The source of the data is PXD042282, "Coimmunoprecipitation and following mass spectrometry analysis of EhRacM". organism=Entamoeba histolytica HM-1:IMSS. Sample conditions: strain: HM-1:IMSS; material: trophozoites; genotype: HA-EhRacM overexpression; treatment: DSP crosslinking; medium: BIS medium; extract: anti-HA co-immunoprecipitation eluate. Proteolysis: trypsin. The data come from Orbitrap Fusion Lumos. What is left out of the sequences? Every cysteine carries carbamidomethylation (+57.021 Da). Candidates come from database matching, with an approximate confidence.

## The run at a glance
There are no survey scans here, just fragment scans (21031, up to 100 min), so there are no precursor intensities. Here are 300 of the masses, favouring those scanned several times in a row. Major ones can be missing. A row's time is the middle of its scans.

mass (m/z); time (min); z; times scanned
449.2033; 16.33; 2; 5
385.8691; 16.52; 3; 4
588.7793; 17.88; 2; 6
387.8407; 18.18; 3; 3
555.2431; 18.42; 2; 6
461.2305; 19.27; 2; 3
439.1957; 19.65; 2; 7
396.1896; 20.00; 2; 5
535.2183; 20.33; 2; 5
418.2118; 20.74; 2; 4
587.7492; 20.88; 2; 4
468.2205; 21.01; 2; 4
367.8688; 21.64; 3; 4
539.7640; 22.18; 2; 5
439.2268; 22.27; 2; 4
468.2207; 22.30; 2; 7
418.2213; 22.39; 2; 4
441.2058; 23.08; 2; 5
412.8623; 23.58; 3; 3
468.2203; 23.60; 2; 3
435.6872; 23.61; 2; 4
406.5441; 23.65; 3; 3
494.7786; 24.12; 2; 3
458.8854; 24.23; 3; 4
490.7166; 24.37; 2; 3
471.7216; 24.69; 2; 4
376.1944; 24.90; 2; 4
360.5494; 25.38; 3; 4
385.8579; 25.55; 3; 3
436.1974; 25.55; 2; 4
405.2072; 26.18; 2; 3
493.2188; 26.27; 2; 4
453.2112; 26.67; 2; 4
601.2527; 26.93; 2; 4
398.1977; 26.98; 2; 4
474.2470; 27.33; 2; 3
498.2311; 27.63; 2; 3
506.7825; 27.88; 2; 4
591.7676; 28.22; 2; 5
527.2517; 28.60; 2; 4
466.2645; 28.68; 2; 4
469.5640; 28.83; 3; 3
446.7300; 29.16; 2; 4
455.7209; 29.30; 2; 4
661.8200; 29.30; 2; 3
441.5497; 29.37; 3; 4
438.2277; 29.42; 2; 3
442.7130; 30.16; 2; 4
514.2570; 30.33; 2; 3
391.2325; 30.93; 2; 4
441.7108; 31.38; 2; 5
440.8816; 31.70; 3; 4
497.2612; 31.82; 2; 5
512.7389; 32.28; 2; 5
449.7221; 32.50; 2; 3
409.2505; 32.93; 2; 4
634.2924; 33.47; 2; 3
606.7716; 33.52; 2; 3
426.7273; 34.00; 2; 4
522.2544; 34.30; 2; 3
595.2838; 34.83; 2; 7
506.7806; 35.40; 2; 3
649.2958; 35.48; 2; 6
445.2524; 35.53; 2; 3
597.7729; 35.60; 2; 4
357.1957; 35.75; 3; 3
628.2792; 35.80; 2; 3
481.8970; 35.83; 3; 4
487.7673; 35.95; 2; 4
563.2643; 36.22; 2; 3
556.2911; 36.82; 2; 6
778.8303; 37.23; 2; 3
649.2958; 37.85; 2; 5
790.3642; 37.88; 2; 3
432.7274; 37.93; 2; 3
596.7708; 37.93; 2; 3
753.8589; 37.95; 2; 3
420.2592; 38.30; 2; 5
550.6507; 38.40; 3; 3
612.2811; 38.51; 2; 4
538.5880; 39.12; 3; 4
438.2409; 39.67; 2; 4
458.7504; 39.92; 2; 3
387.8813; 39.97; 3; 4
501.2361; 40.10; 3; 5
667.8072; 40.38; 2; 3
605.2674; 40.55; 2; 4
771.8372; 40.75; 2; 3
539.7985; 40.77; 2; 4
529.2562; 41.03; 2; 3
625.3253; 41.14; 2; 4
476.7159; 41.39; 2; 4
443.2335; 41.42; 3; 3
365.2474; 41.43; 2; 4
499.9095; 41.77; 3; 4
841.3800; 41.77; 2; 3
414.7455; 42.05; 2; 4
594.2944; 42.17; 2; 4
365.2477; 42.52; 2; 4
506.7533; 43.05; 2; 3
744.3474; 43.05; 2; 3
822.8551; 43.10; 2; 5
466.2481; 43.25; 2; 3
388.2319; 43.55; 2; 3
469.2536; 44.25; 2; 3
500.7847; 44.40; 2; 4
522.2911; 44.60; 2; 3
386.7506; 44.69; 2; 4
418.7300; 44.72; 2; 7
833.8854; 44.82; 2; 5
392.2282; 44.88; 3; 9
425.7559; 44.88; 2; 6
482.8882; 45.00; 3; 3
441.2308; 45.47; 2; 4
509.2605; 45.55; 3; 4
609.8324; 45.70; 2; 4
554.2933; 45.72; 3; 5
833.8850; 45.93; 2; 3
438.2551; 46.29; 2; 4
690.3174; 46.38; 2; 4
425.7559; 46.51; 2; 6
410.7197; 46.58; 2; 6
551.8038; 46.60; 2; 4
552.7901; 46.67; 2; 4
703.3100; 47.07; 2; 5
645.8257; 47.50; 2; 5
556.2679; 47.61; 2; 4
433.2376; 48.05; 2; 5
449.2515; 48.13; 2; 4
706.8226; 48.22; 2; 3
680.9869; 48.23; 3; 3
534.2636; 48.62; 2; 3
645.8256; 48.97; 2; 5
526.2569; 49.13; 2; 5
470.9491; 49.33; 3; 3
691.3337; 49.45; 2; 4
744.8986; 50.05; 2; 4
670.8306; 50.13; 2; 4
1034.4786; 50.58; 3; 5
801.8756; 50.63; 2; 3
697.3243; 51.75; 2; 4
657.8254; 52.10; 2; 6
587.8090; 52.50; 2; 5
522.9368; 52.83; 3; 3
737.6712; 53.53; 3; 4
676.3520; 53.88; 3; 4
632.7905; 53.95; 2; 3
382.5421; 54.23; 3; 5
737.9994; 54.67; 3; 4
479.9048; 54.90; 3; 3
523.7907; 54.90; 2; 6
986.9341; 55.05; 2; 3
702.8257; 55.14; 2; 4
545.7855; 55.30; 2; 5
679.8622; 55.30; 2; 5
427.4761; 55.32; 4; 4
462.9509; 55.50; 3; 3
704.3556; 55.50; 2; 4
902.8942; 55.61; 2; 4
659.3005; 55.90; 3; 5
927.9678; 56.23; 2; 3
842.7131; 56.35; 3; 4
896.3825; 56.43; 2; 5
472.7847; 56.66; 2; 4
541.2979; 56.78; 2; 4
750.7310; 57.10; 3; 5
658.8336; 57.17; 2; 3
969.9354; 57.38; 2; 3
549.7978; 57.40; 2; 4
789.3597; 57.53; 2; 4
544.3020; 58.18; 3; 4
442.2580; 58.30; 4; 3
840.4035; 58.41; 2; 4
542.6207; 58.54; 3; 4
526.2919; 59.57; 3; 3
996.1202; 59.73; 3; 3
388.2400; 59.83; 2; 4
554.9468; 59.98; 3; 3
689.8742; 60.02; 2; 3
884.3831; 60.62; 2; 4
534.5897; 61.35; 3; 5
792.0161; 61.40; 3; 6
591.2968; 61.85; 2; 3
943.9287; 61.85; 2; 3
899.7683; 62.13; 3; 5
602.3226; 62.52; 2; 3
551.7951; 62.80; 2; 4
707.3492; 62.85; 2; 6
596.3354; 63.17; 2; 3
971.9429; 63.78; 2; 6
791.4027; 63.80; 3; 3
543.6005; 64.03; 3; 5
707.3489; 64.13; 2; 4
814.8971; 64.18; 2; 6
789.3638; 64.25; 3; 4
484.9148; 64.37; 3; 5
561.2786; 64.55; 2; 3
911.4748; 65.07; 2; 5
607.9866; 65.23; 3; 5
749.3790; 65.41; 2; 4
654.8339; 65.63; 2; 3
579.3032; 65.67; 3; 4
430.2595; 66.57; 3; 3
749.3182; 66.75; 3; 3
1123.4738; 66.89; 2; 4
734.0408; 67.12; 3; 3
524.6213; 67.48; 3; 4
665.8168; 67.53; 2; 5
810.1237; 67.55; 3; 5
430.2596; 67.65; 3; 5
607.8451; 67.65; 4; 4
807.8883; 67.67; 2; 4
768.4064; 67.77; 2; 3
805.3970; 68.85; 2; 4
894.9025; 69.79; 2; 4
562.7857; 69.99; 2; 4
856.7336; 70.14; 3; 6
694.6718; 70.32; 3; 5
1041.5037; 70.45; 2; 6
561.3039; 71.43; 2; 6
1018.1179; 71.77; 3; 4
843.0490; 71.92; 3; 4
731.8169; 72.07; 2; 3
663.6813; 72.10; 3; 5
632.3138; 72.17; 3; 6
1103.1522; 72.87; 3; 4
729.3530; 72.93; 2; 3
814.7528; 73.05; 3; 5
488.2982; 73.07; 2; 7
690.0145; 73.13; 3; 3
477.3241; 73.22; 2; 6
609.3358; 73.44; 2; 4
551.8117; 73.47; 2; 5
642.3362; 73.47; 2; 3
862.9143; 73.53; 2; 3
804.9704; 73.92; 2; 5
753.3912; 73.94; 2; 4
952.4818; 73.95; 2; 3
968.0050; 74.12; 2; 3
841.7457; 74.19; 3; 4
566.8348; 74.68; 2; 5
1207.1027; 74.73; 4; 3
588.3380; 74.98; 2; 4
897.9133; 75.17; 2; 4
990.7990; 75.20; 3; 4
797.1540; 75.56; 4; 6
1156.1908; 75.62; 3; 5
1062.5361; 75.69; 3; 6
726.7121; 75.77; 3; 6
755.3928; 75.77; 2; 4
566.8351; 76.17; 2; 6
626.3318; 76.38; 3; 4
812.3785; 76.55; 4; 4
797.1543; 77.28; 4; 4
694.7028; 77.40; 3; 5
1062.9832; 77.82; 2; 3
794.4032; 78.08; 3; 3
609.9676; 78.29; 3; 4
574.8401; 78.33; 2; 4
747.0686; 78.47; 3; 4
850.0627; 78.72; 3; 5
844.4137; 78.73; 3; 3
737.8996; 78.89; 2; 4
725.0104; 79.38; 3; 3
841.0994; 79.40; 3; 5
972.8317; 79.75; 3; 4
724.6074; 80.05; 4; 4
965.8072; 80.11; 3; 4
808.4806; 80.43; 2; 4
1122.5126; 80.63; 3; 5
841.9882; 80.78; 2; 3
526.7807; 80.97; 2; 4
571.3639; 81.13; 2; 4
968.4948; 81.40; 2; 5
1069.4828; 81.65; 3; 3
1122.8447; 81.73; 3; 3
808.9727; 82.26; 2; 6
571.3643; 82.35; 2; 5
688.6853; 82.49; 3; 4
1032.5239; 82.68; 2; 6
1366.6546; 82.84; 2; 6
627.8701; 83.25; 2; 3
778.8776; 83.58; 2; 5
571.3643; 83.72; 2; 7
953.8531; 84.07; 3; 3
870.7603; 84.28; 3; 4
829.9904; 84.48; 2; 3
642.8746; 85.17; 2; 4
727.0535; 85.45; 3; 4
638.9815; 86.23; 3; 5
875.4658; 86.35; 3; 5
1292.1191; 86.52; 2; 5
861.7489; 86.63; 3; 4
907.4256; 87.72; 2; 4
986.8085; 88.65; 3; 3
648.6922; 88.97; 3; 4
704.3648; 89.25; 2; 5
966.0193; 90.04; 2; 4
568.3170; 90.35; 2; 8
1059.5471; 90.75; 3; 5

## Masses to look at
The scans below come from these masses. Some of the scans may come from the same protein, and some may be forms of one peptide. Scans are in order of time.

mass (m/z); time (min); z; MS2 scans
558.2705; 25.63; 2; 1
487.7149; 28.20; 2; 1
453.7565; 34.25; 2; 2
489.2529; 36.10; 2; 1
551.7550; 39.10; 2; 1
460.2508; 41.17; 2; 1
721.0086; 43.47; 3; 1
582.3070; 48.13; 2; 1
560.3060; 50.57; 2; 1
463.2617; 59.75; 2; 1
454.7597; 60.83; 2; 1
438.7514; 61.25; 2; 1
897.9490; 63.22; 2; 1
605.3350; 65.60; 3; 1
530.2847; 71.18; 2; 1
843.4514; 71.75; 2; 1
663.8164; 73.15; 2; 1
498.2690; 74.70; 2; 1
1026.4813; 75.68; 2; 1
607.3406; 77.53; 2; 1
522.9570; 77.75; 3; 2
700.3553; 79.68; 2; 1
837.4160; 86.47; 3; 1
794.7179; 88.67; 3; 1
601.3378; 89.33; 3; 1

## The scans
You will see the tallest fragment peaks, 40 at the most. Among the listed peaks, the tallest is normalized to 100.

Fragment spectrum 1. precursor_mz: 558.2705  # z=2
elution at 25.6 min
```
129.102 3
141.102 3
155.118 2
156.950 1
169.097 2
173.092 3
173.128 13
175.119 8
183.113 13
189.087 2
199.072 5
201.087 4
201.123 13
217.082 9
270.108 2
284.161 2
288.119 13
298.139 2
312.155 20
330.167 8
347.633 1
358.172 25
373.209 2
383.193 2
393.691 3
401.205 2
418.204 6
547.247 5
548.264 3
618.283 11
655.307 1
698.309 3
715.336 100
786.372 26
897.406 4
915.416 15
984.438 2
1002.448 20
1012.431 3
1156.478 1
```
Top hit: LSEAPAENER
Chance of being right: 99%
Protein: Coronin (EHI_082080, C4M5U0)
Fragment assignments: 175.119: y1+ | 418.204: y3+ | 547.247: y4+ | 618.283: y5+ | 715.336: y6+ | 358.172: y6++ | 786.372: y7+ | 393.691: y7++ | 915.416: y8+ | 1002.448: y9+ | 201.123: b2+ | 330.167: b3+ | 401.205: b4+ | 698.309: y6-NH3+ | 897.406: y8-H2O+ | 984.438: y9-H2O+ | 183.113: b2-H2O+ | 312.155: b3-H2O+ | 383.193: b4-H2O+ | 173.128: a2+ | 373.209: a4+ | 141.102: int AP-CO | 169.097: int AP | 173.092: int EA-CO | 189.087: int SE-CO | 199.072: int SE-H2O | 201.087: int EA | 217.082: int SE | 270.108: int SEA-H2O | 288.119: int SEA | 298.139: int EAP

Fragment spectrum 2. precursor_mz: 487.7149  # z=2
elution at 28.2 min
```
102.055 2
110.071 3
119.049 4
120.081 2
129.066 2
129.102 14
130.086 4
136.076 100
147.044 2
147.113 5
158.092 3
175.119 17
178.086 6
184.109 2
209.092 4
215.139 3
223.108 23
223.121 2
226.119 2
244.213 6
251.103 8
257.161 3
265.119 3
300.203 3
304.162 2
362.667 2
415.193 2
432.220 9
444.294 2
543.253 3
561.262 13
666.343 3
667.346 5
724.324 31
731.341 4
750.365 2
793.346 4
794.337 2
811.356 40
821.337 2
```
Top hit: YSYEQER
Chance of being right: 99%
Protein: Coronin (EHI_082080, C4M5U0)
Fragment assignments: 175.119: y1+ | 304.162: y2+ | 432.220: y3+ | 561.262: y4+ | 724.324: y5+ | 362.667: y5++ | 811.356: y6+ | 251.103: b2+ | 158.092: y1-NH3+ | 415.193: y3-NH3+ | 543.253: y4-H2O+ | 793.346: y6-H2O+ | 794.337: y6-NH3+ | 223.108: a2+ | 102.055: immonium E | 136.076: immonium Y

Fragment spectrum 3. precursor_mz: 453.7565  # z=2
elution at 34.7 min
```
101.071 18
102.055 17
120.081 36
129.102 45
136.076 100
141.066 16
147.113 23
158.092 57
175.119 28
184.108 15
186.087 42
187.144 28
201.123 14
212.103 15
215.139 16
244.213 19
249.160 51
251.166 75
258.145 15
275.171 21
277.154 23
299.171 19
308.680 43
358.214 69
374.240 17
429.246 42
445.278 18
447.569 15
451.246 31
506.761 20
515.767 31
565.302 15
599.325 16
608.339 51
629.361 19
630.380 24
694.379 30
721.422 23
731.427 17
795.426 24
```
Top hit: NAIYAVQK
Chance of being right: 99%
Protein: V-type proton ATPase subunit H (EHI_068750, C4LU65)
Fragment assignments: 147.113: y1+ | 275.171: y2+ | 374.240: y3+ | 445.278: y4+ | 608.339: y5+ | 721.422: y6+ | 186.087: b2+ | 299.171: b3+ | 129.102: y1-H2O+ | 258.145: y2-NH3+ | 158.092: a2+ | 101.071: immonium Q | 136.076: immonium Y

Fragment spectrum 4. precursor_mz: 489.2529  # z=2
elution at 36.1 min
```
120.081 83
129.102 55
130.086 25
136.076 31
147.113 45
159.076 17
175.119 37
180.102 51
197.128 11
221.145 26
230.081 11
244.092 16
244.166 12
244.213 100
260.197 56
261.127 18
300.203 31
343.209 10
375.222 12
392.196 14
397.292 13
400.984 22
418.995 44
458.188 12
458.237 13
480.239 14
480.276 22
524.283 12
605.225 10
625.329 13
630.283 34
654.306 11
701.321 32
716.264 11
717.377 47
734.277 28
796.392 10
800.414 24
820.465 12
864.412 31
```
Top hit: IM(+15.99)NEVDLK
Chance of being right: 65%
Next best: LM(+15.99)NDLDLK - 35%
Protein: V-type proton ATPase subunit H (EHI_068750, C4LU65), if the peptide is right
Fragment assignments (best match): 147.113: y1+ | 260.197: y2+ | 375.222: y3+ | 717.377: y6+ | 864.412: y7+ | 261.127: b2+ | 129.102: y1-H2O+ | 130.086: y1-NH3+ | 800.414: y7-CH4SO+ | 197.128: b2-CH4SO+ | 654.306: b6-CH4SO+ | 458.188: int NEVD

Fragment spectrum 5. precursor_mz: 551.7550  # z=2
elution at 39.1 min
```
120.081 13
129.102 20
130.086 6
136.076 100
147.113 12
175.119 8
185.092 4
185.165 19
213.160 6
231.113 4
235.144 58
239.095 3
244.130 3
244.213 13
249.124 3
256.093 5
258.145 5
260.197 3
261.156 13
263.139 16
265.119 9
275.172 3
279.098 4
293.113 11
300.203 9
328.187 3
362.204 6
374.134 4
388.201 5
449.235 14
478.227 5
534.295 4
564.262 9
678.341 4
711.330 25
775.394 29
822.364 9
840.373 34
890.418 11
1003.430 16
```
Top hit: VYEFDSTNK
Chance of being right: 99%
Protein: Coronin (EHI_082080, C4M5U0)
Fragment assignments: 147.113: y1+ | 261.156: y2+ | 362.204: y3+ | 449.235: y4+ | 564.262: y5+ | 711.330: y6+ | 840.373: y7+ | 1003.430: y8+ | 263.139: b2+ | 129.102: y1-H2O+ | 130.086: y1-NH3+ | 244.130: y2-NH3+ | 822.364: y7-H2O+ | 235.144: a2+ | 265.119: int YE-CO | 293.113: int YE | 120.081: immonium F | 136.076: immonium Y

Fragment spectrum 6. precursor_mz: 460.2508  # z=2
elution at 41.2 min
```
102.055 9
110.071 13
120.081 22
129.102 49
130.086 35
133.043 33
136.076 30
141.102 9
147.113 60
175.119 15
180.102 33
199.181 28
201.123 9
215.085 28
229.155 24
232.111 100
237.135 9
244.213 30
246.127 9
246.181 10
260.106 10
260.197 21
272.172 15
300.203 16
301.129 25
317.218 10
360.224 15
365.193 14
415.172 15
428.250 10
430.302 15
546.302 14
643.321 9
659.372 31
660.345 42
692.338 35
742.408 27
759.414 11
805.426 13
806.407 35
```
Top hit: IM(+15.99)NDLGIK
Chance of being right: 99%
Protein: V-type proton ATPase subunit H (EHI_068750, C4LU65)
Fragment assignments: 147.113: y1+ | 260.197: y2+ | 317.218: y3+ | 430.302: y4+ | 659.372: y6+ | 806.407: y7+ | 129.102: y1-H2O+ | 130.086: y1-NH3+ | 742.408: y7-CH4SO+ | 428.250: parent-CH4SO++
Likely interfering peptide: CVNWNVK (2+), giving 246.181: y2+ | 260.106: b2+ | 360.224: y3+ | 546.302: y4+ | 660.345: y5+ | 759.414: y6+

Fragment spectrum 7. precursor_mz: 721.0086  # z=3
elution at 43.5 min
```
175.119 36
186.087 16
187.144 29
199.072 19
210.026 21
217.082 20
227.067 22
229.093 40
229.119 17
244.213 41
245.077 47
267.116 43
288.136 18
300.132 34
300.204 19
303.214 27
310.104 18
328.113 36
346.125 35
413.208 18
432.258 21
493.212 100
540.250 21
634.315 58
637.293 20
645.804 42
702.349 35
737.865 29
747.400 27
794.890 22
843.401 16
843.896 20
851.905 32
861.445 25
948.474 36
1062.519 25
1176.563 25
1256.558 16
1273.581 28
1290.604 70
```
Top hit: EDTLNNAINNNSNLSDEKR
Chance of being right: 99%
Protein: V-type proton ATPase subunit H (EHI_068750, C4LU65)
Fragment assignments: 175.119: y1+ | 303.214: y2+ | 432.258: y3+ | 634.315: y5+ | 747.400: y6+ | 861.445: y7+ | 948.474: y8+ | 1062.519: y9+ | 1176.563: y10+ | 1290.604: y11+ | 645.804: y11++ | 702.349: y12++ | 737.865: y13++ | 794.890: y14++ | 851.905: y15++ | 245.077: b2+ | 346.125: b3+ | 1273.581: y11-NH3+ | 637.293: y11-NH3++ | 843.401: y15-NH3++ | 227.067: b2-H2O+ | 328.113: b3-H2O+ | 217.082: a2+ | 186.087: int NA | 229.093: int NN | 300.132: int NNA | 843.896: y15-NH3++ iso1

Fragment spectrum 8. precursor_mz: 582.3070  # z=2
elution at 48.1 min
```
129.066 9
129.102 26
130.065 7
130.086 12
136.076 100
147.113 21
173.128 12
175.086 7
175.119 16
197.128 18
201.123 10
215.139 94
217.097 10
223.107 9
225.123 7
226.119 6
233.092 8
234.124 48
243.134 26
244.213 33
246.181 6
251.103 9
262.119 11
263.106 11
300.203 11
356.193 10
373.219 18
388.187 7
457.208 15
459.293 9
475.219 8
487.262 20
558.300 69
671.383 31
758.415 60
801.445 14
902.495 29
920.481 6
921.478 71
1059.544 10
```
Top hit: EIYSIANPTR
Chance of being right: 99%
Protein: V-type proton ATPase subunit H (EHI_068750, C4LU65)
Fragment assignments: 175.119: y1+ | 373.219: y3+ | 487.262: y4+ | 558.300: y5+ | 671.383: y6+ | 758.415: y7+ | 921.478: y8+ | 243.134: b2+ | 356.193: y3-NH3+ | 225.123: b2-H2O+ | 388.187: b3-H2O+ | 475.219: b4-H2O+ | 215.139: a2+ | 173.128: int SI-CO | 201.123: int SI | 223.107: int YS-CO | 233.092: int YS-H2O | 251.103: int YS | 136.076: immonium Y

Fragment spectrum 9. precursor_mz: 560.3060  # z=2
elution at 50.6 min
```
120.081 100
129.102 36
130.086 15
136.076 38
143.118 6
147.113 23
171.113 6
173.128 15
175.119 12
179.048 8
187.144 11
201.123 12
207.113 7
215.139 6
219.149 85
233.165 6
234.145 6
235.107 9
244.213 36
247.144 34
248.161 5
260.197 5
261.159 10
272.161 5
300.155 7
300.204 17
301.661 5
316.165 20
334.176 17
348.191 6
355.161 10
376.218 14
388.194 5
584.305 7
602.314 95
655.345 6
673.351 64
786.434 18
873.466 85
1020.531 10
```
Top hit: VFSIAPEGATK
Chance of being right: 99%
Protein: Coronin (EHI_082080, C4M5U0)
Fragment assignments: 147.113: y1+ | 248.161: y2+ | 376.218: y4+ | 602.314: y6+ | 301.661: y6++ | 673.351: y7+ | 786.434: y8+ | 873.466: y9+ | 1020.531: y10+ | 247.144: b2+ | 334.176: b3+ | 129.102: y1-H2O+ | 130.086: y1-NH3+ | 584.305: y6-H2O+ | 655.345: y7-H2O+ | 316.165: b3-H2O+ | 219.149: a2+ | 173.128: int SI-CO | 201.123: int SI | 207.113: int FS-CO | 235.107: int FS | 272.161: int SIA | 348.191: int FSI | 355.161: int APEG | 120.081: immonium F

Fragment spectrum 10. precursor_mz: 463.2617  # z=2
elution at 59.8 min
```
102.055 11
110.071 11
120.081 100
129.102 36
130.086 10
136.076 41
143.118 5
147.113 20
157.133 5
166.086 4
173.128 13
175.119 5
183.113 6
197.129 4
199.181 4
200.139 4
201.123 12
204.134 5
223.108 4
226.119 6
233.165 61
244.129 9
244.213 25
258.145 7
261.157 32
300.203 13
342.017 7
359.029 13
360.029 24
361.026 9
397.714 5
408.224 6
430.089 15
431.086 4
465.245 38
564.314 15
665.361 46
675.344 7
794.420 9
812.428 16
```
Top hit: LFTVGFNK
Chance of being right: 99%
Protein: Coronin (EHI_082080, C4M5U0)
Fragment assignments: 147.113: y1+ | 408.224: y3+ | 465.245: y4+ | 564.314: y5+ | 812.428: y7+ | 261.157: b2+ | 665.361: b6+ | 129.102: y1-H2O+ | 130.086: y1-NH3+ | 244.129: y2-NH3+ | 794.420: y7-H2O+ | 397.714: y7-H2O++ | 233.165: a2+ | 173.128: int TV-CO | 183.113: int TV-H2O | 201.123: int TV | 258.145: int TVG | 120.081: immonium F

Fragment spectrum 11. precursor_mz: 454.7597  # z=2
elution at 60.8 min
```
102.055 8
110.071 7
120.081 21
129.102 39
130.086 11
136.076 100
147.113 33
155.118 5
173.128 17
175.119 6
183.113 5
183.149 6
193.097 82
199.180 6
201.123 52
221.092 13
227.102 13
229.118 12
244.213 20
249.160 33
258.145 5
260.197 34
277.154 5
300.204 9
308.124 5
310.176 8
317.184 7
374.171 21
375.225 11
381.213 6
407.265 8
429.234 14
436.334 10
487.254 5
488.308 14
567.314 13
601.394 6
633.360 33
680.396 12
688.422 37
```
Top hit: GYSLIDIK
Chance of being right: 99%
Protein: Coronin (EHI_082080, C4M5U0)
Fragment assignments: 147.113: y1+ | 260.197: y2+ | 375.225: y3+ | 488.308: y4+ | 601.394: y5+ | 688.422: y6+ | 221.092: b2+ | 308.124: b3+ | 129.102: y1-H2O+ | 130.086: y1-NH3+ | 193.097: a2+ | 173.128: int SL-CO | 183.113: int SL-H2O | 201.123: int SL | 229.118: int ID | 429.234: int SLID | 136.076: immonium Y

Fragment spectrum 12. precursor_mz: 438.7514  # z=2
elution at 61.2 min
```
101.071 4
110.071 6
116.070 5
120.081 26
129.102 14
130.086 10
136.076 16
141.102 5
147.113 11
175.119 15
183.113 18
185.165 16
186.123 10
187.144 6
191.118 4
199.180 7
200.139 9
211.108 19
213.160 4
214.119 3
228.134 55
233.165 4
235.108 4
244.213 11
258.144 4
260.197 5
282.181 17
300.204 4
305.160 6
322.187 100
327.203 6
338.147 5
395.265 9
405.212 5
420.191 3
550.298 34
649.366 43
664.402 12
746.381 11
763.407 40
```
Top hit: LNVIDFR
Chance of being right: 99%
Protein: Coronin (EHI_082080, C4M5U0)
Fragment assignments: 175.119: y1+ | 322.187: y2+ | 550.298: y4+ | 649.366: y5+ | 763.407: y6+ | 228.134: b2+ | 327.203: b3+ | 305.160: y2-NH3+ | 420.191: y3-NH3+ | 746.381: y6-NH3+ | 211.108: b2-NH3+ | 200.139: a2+ | 185.165: int VI-CO | 186.123: int NV-CO | 213.160: int VI | 214.119: int NV | 120.081: immonium F

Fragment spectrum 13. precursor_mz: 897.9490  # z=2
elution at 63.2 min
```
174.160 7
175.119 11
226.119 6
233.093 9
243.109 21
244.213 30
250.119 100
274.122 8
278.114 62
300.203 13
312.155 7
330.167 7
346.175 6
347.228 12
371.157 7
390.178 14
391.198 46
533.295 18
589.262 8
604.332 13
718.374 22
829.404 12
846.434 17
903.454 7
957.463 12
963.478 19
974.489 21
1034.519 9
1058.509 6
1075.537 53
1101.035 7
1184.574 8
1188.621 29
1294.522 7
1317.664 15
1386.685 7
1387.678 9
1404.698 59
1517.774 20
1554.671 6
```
Top hit: NYISELTQQNAGESLK
Chance of being right: 99%
Protein: Coronin (EHI_082080, C4M5U0)
Fragment assignments: 347.228: y3+ | 533.295: y5+ | 604.332: y6+ | 718.374: y7+ | 846.434: y8+ | 974.489: y9+ | 1075.537: y10+ | 1188.621: y11+ | 1317.664: y12+ | 1404.698: y13+ | 1517.774: y14+ | 278.114: b2+ | 391.198: b3+ | 829.404: y8-NH3+ | 957.463: y9-NH3+ | 1058.509: y10-NH3+ | 1386.685: y13-H2O+ | 1387.678: y13-NH3+ | 589.262: b5-H2O+ | 250.119: a2+ | 243.109: int QN | 312.155: int ISE-H2O | 330.167: int ISE

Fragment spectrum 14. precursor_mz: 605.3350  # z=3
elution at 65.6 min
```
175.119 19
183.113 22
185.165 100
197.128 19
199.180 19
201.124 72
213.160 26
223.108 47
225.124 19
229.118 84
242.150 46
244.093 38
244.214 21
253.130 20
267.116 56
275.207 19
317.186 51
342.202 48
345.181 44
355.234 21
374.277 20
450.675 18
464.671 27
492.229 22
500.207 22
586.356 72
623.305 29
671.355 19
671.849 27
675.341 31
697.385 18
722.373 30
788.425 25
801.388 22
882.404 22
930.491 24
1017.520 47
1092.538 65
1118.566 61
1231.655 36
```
Top hit: LDLLQLTSSEQPDVKK
Chance of being right: 99%
Protein: V-type proton ATPase subunit H (EHI_068750, C4LU65)
Fragment assignments: 275.207: y2+ | 374.277: y3+ | 586.356: y5+ | 930.491: y8+ | 1017.520: y9+ | 1118.566: y10+ | 1231.655: y11+ | 229.118: b2+ | 342.202: b3+ | 697.385: y6-NH3+ | 671.355: y12-H2O++ | 671.849: y12-NH3++ | 201.124: a2+ | 355.234: int LLQ

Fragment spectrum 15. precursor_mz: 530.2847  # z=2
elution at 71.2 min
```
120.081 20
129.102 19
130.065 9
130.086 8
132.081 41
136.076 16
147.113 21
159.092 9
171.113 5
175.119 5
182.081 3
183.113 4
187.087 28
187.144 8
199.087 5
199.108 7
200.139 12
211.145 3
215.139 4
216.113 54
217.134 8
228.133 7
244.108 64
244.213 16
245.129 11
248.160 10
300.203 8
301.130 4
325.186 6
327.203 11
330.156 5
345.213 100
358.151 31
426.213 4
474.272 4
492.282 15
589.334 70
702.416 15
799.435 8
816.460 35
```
Top hit: GWNLPFPTK
Chance of being right: 99%
Protein: Coronin (EHI_082080, C4M5U0)
Fragment assignments: 147.113: y1+ | 248.160: y2+ | 345.213: y3+ | 492.282: y4+ | 589.334: y5+ | 702.416: y6+ | 816.460: y7+ | 244.108: b2+ | 358.151: b3+ | 129.102: y1-H2O+ | 130.086: y1-NH3+ | 327.203: y3-H2O+ | 474.272: y4-H2O+ | 799.435: y7-NH3+ | 216.113: a2+ | 330.156: a3+ | 171.113: int PT-CO | 199.108: int PT | 200.139: int NL-CO | 211.145: int LP | 217.134: int PF-CO | 228.133: int NL | 245.129: int PF | 301.130: int WN | 325.186: int NLP | 120.081: immonium F | 159.092: immonium W

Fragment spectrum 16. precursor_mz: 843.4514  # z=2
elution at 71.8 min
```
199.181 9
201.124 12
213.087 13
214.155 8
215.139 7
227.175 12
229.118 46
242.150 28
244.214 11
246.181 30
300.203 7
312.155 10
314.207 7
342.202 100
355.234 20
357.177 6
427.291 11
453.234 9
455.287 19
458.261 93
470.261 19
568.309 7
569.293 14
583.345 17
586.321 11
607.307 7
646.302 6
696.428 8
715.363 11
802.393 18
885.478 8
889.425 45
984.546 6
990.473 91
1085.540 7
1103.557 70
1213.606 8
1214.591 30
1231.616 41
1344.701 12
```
Against scan 14, the neutral mass is about 128.09 Da lighter. Recurring here: scan 14's b2+ and b3+. Moved by the same mass: scan 14's y3+ to 246.181 (y2+ here), y5+ to 458.261 (y4+ here), y8+ to 802.393 (y7+ here), y9+ to 889.425 (y8+ here), y10+ to 990.473 (y9+ here).
Top hit: LDLLQLTSSEQPDVK
Chance of being right: 99%
Protein: V-type proton ATPase subunit H (EHI_068750, C4LU65)
Fragment assignments: 246.181: y2+ | 458.261: y4+ | 586.321: y5+ | 715.363: y6+ | 802.393: y7+ | 889.425: y8+ | 990.473: y9+ | 1103.557: y10+ | 1231.616: y11+ | 1344.701: y12+ | 229.118: b2+ | 342.202: b3+ | 455.287: b4+ | 583.345: b5+ | 696.428: b6+ | 568.309: y5-H2O+ | 569.293: y5-NH3+ | 1085.540: y10-H2O+ | 1213.606: y11-H2O+ | 1214.591: y11-NH3+ | 607.307: y11-H2O++ | 201.124: a2+ | 314.207: a3+ | 427.291: a4+ | 199.181: int LL-CO | 213.087: int PD | 214.155: int LQ-CO | 215.139: int LT | 227.175: int LL | 242.150: int LQ | 312.155: int PDV | 355.234: int LLQ | 470.261: int DLLQ

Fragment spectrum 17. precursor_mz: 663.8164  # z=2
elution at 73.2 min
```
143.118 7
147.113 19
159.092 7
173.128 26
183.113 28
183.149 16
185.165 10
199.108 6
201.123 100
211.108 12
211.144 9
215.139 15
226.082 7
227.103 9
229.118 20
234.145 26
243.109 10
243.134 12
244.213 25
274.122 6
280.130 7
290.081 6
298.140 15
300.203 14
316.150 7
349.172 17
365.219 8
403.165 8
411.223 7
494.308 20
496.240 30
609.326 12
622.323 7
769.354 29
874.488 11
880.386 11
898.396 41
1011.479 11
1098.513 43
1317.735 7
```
Top hit: EVSLECIFDSK
Chance of being right: 99%
Protein: Coronin (EHI_082080, C4M5U0)
Fragment assignments: 147.113: y1+ | 234.145: y2+ | 349.172: y3+ | 496.240: y4+ | 609.326: y5+ | 769.354: y6+ | 898.396: y7+ | 1011.479: y8+ | 1098.513: y9+ | 229.118: b2+ | 316.150: b3+ | 880.386: y7-H2O+ | 211.108: b2-H2O+ | 298.140: b3-H2O+ | 411.223: b4-H2O+ | 201.123: a2+ | 215.139: int LE-CO | 243.134: int LE | 274.122: int CI | 290.081: int EC | 403.165: int LEC

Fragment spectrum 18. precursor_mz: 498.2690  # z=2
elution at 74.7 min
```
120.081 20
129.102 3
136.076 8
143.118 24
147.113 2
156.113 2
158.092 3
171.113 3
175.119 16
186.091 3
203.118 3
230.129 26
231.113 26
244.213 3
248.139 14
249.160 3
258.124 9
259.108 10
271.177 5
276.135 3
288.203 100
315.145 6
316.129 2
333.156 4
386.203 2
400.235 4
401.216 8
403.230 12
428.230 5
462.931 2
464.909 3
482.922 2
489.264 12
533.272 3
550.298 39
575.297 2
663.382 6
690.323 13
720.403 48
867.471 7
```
Top hit: QFGIFDLR
Chance of being right: 99%
Protein: Coronin (EHI_082080, C4M5U0)
Fragment assignments: 175.119: y1+ | 288.203: y2+ | 403.230: y3+ | 550.298: y4+ | 663.382: y5+ | 720.403: y6+ | 867.471: y7+ | 276.135: b2+ | 333.156: b3+ | 158.092: y1-NH3+ | 271.177: y2-NH3+ | 386.203: y3-NH3+ | 533.272: y4-NH3+ | 258.124: b2-H2O+ | 259.108: b2-NH3+ | 315.145: b3-H2O+ | 316.129: b3-NH3+ | 428.230: b4-H2O+ | 575.297: b5-H2O+ | 690.323: b6-H2O+ | 248.139: a2+ | 489.264: parent-H2O++ | 143.118: int GI-CO | 171.113: int GI | 120.081: immonium F

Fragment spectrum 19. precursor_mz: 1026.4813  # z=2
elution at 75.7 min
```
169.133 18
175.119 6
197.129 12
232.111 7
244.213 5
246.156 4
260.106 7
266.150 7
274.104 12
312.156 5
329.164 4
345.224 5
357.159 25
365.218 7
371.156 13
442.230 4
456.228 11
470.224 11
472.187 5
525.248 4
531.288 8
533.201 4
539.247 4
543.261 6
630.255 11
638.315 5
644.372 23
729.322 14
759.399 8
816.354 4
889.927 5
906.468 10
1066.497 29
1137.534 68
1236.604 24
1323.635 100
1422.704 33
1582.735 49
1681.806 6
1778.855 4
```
Top hit: SADPVCVSVACFDLGEVAR
Chance of being right: 99%
Protein: V-type proton ATPase subunit H (EHI_068750, C4LU65)
Fragment assignments: 175.119: y1+ | 246.156: y2+ | 345.224: y3+ | 531.288: y5+ | 644.372: y6+ | 759.399: y7+ | 906.468: y8+ | 1066.497: y9+ | 1137.534: y10+ | 1236.604: y11+ | 1323.635: y12+ | 1422.704: y13+ | 1582.735: y14+ | 1681.806: y15+ | 1778.855: y16+ | 889.927: y16++ | 274.104: b3+ | 371.156: b4+ | 470.224: b5+ | 630.255: b6+ | 729.322: b7+ | 816.354: b8+ | 442.230: a5+ | 169.133: int PV-CO | 197.129: int PV | 232.111: int VC-CO | 260.106: int VC | 312.156: int DPV | 357.159: int PVC | 456.228: int PVCV | 472.187: int DPVC | 543.261: int PVCVS

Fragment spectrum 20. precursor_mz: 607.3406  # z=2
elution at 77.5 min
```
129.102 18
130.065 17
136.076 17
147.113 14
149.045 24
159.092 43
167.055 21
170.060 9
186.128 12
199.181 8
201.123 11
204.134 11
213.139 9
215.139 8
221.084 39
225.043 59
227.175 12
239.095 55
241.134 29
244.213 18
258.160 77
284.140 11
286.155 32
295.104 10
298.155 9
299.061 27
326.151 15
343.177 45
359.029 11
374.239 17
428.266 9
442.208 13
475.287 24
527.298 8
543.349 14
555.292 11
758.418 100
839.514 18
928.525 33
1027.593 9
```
Top hit: WVGIPWTGIGK
Chance of being right: 99%
Protein: Coronin (EHI_082080, C4M5U0)
Fragment assignments: 147.113: y1+ | 204.134: y2+ | 374.239: y4+ | 475.287: y5+ | 758.418: y7+ | 928.525: y9+ | 1027.593: y10+ | 286.155: b2+ | 343.177: b3+ | 129.102: y1-H2O+ | 258.160: a2+ | 284.140: int PW | 442.208: int PWTG | 555.292: int PWTGI | 159.092: immonium W

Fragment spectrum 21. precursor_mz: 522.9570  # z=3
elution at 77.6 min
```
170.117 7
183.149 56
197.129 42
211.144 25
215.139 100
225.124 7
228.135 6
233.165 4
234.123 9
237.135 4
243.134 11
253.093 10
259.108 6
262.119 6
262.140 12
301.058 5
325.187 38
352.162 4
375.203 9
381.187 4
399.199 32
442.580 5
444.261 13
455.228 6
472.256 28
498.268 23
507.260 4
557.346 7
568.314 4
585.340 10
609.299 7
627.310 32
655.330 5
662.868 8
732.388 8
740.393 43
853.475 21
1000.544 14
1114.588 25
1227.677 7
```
Top hit: EIPLNFLLEVHDK
Chance of being right: 99%
Protein: V-type proton ATPase subunit H (EHI_068750, C4LU65)
Fragment assignments: 262.140: y2+ | 399.199: y3+ | 498.268: y4+ | 627.310: y5+ | 740.393: y6+ | 853.475: y7+ | 1000.544: y8+ | 1114.588: y9+ | 1227.677: y10+ | 662.868: y11++ | 243.134: b2+ | 381.187: y3-H2O+ | 609.299: y5-H2O+ | 225.124: b2-H2O+ | 215.139: a2+ | 183.149: int IP-CO | 211.144: int IP | 228.135: int LN | 234.123: int NF-CO | 237.135: int VH | 253.093: int HD | 262.119: int NF | 325.187: int PLN | 352.162: int VHD | 375.203: int LNF | 472.256: int PLNF | 585.340: int PLNFL

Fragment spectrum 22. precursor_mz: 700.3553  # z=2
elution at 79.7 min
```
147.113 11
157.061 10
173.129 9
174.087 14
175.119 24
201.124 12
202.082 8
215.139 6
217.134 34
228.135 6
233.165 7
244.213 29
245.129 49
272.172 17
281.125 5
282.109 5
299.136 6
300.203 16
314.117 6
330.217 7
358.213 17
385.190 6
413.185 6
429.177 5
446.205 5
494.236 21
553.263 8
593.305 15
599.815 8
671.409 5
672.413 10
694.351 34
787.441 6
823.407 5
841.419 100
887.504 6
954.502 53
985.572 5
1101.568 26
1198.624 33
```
Top hit: NSPFIFTVGFDR
Chance of being right: 99%
Protein: Coronin (EHI_082080, C4M5U0)
Fragment assignments: 175.119: y1+ | 494.236: y4+ | 593.305: y5+ | 694.351: y6+ | 841.419: y7+ | 954.502: y8+ | 1101.568: y9+ | 1198.624: y10+ | 599.815: y10++ | 202.082: b2+ | 299.136: b3+ | 446.205: b4+ | 823.407: y7-H2O+ | 281.125: b3-H2O+ | 282.109: b3-NH3+ | 429.177: b4-NH3+ | 174.087: a2+ | 173.129: int TV-CO | 201.124: int TV | 217.134: int PF-CO | 245.129: int PF | 358.213: int PFI

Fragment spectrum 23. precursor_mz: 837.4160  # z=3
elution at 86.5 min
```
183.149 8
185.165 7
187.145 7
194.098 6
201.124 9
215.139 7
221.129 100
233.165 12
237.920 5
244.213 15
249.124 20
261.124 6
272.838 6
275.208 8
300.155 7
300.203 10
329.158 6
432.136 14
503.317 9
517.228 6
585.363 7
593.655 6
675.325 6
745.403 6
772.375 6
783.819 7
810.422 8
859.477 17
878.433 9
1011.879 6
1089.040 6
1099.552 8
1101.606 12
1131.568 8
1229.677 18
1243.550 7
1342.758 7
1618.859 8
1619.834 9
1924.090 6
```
Top hit: TFSDNDIVEM(+15.99)LQEINEIVEKK
Chance of being right: 90%
Protein: V-type proton ATPase subunit H (EHI_068750, C4LU65)
Fragment assignments: 275.208: y2+ | 503.317: y4+ | 859.477: y7+ | 1101.606: y9+ | 1229.677: y10+ | 1342.758: y11+ | 745.403: y12++ | 1618.859: y13+ | 1131.568: y19++ | 249.124: b2+ | 221.129: a2+ | 432.136: int SDND

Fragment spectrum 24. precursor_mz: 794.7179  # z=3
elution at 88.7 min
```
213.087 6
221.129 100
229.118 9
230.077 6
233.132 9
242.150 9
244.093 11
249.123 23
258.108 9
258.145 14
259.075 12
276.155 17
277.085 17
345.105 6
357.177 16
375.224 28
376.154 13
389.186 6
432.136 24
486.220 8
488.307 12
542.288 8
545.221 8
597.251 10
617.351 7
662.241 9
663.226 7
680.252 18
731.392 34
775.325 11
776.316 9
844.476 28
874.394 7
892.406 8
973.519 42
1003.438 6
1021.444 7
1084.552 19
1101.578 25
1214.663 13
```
Relative to scan 23, the neutral mass is about 128.09 Da lighter. The peaks in common include scan 23's b2+. Moved by the same mass: scan 23's y4+ to 375.224 (y3+ here), y7+ to 731.392 (y6+ here), y9+ to 973.519 (y8+ here), y10+ to 1101.578 (y9+ here), y11+ to 1214.663 (y10+ here).
Top hit: TFSDNDIVEM(+15.99)LQEINEIVEK
Chance of being right: 99%
Protein: V-type proton ATPase subunit H (EHI_068750, C4LU65)
Fragment assignments: 276.155: y2+ | 375.224: y3+ | 488.307: y4+ | 617.351: y5+ | 731.392: y6+ | 844.476: y7+ | 973.519: y8+ | 1101.578: y9+ | 1214.663: y10+ | 249.123: b2+ | 680.252: b6+ | 892.406: b8+ | 1021.444: b9+ | 258.145: y2-H2O+ | 1084.552: y9-NH3+ | 542.288: y9-H2O++ | 662.241: b6-H2O+ | 663.226: b6-NH3+ | 775.325: b7-H2O+ | 776.316: b7-NH3+ | 874.394: b8-H2O+ | 1003.438: b9-H2O+ | 221.129: a2+ | 229.118: int DI | 230.077: int DN | 242.150: int LQ | 244.093: int NE | 258.108: int QE | 259.075: int EM(+15.99)-H2O | 277.085: int EM(+15.99) | 345.105: int DND | 357.177: int EIN | 376.154: int VEM(+15.99) | 389.186: int M(+15.99)LQ | 432.136: int SDND | 486.220: int EINE

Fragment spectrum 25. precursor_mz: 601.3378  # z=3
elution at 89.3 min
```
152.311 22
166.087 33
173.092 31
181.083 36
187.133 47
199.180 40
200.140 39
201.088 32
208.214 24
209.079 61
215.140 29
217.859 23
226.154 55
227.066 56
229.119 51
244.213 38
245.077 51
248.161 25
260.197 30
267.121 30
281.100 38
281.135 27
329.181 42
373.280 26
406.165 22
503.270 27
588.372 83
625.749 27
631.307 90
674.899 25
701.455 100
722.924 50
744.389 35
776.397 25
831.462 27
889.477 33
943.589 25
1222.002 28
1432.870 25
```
Top hit: EDIPKFEEIITNLLK
Chance of being right: 98%
Protein: RNB family domain containing protein (EHI_013270, C4LX93)
Fragment assignments: 260.197: y2+ | 373.280: y3+ | 588.372: y5+ | 701.455: y6+ | 943.589: y8+ | 722.924: y12++ | 245.077: b2+ | 227.066: b2-H2O+ | 329.181: int ITN | 631.307: int PKFEE | 744.389: int PKFEEI

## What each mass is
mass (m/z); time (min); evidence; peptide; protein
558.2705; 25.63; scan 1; LSEAPAENER; Coronin (C4M5U0)
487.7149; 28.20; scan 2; YSYEQER; Coronin (C4M5U0)
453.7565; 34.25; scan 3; NAIYAVQK; V-type proton ATPase subunit H (C4LU65)
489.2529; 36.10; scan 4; IM(+15.99)NEVDLK (uncertain); V-type proton ATPase subunit H (C4LU65), if the peptide is right
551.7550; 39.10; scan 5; VYEFDSTNK; Coronin (C4M5U0)
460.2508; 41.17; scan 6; IM(+15.99)NDLGIK; V-type proton ATPase subunit H (C4LU65)
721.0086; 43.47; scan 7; EDTLNNAINNNSNLSDEKR; V-type proton ATPase subunit H (C4LU65)
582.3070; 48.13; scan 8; EIYSIANPTR; V-type proton ATPase subunit H (C4LU65)
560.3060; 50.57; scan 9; VFSIAPEGATK; Coronin (C4M5U0)
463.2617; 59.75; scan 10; LFTVGFNK; Coronin (C4M5U0)
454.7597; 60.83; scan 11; GYSLIDIK; Coronin (C4M5U0)
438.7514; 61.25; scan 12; LNVIDFR; Coronin (C4M5U0)
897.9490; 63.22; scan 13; NYISELTQQNAGESLK; Coronin (C4M5U0)
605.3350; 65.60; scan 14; LDLLQLTSSEQPDVKK; V-type proton ATPase subunit H (C4LU65)
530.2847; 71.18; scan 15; GWNLPFPTK; Coronin (C4M5U0)
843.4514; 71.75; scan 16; LDLLQLTSSEQPDVK; V-type proton ATPase subunit H (C4LU65)
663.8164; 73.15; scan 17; EVSLECIFDSK; Coronin (C4M5U0)
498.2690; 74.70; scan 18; QFGIFDLR; Coronin (C4M5U0)
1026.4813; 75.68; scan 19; SADPVCVSVACFDLGEVAR; V-type proton ATPase subunit H (C4LU65)
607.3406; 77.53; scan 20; WVGIPWTGIGK; Coronin (C4M5U0)
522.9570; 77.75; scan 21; EIPLNFLLEVHDK; V-type proton ATPase subunit H (C4LU65)
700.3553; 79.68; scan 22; NSPFIFTVGFDR; Coronin (C4M5U0)
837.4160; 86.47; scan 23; TFSDNDIVEM(+15.99)LQEINEIVEKK; V-type proton ATPase subunit H (C4LU65)
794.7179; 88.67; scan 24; TFSDNDIVEM(+15.99)LQEINEIVEK; V-type proton ATPase subunit H (C4LU65)
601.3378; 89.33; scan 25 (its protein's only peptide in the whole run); EDIPKFEEIITNLLK; RNB family domain containing protein (C4LX93) (rests on one peptide)

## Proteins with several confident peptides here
- Scans 1, 2, 5, 9, 10, 11, 12, 13, 15, 17, 18, 20 and 22: 13 peptides of Coronin (EHI_082080, C4M5U0). These scans cover residues 104-112, 192-198, 223-234, 239-246, 286-310, 383-393, 487-497, 545-555, 665-672, 677-684, 835-844 and 847-853 of its 896 residues.
- Scans 3, 6, 7, 8, 14, 16, 19, 21, 23 and 24: 10 peptides of V-type proton ATPase subunit H (EHI_068750, C4LU65). These scans cover residues 18-36, 160-169, 198-210, 298-318, 375-393 and 401-432 of its 444 residues. Scan 4 may belong here too.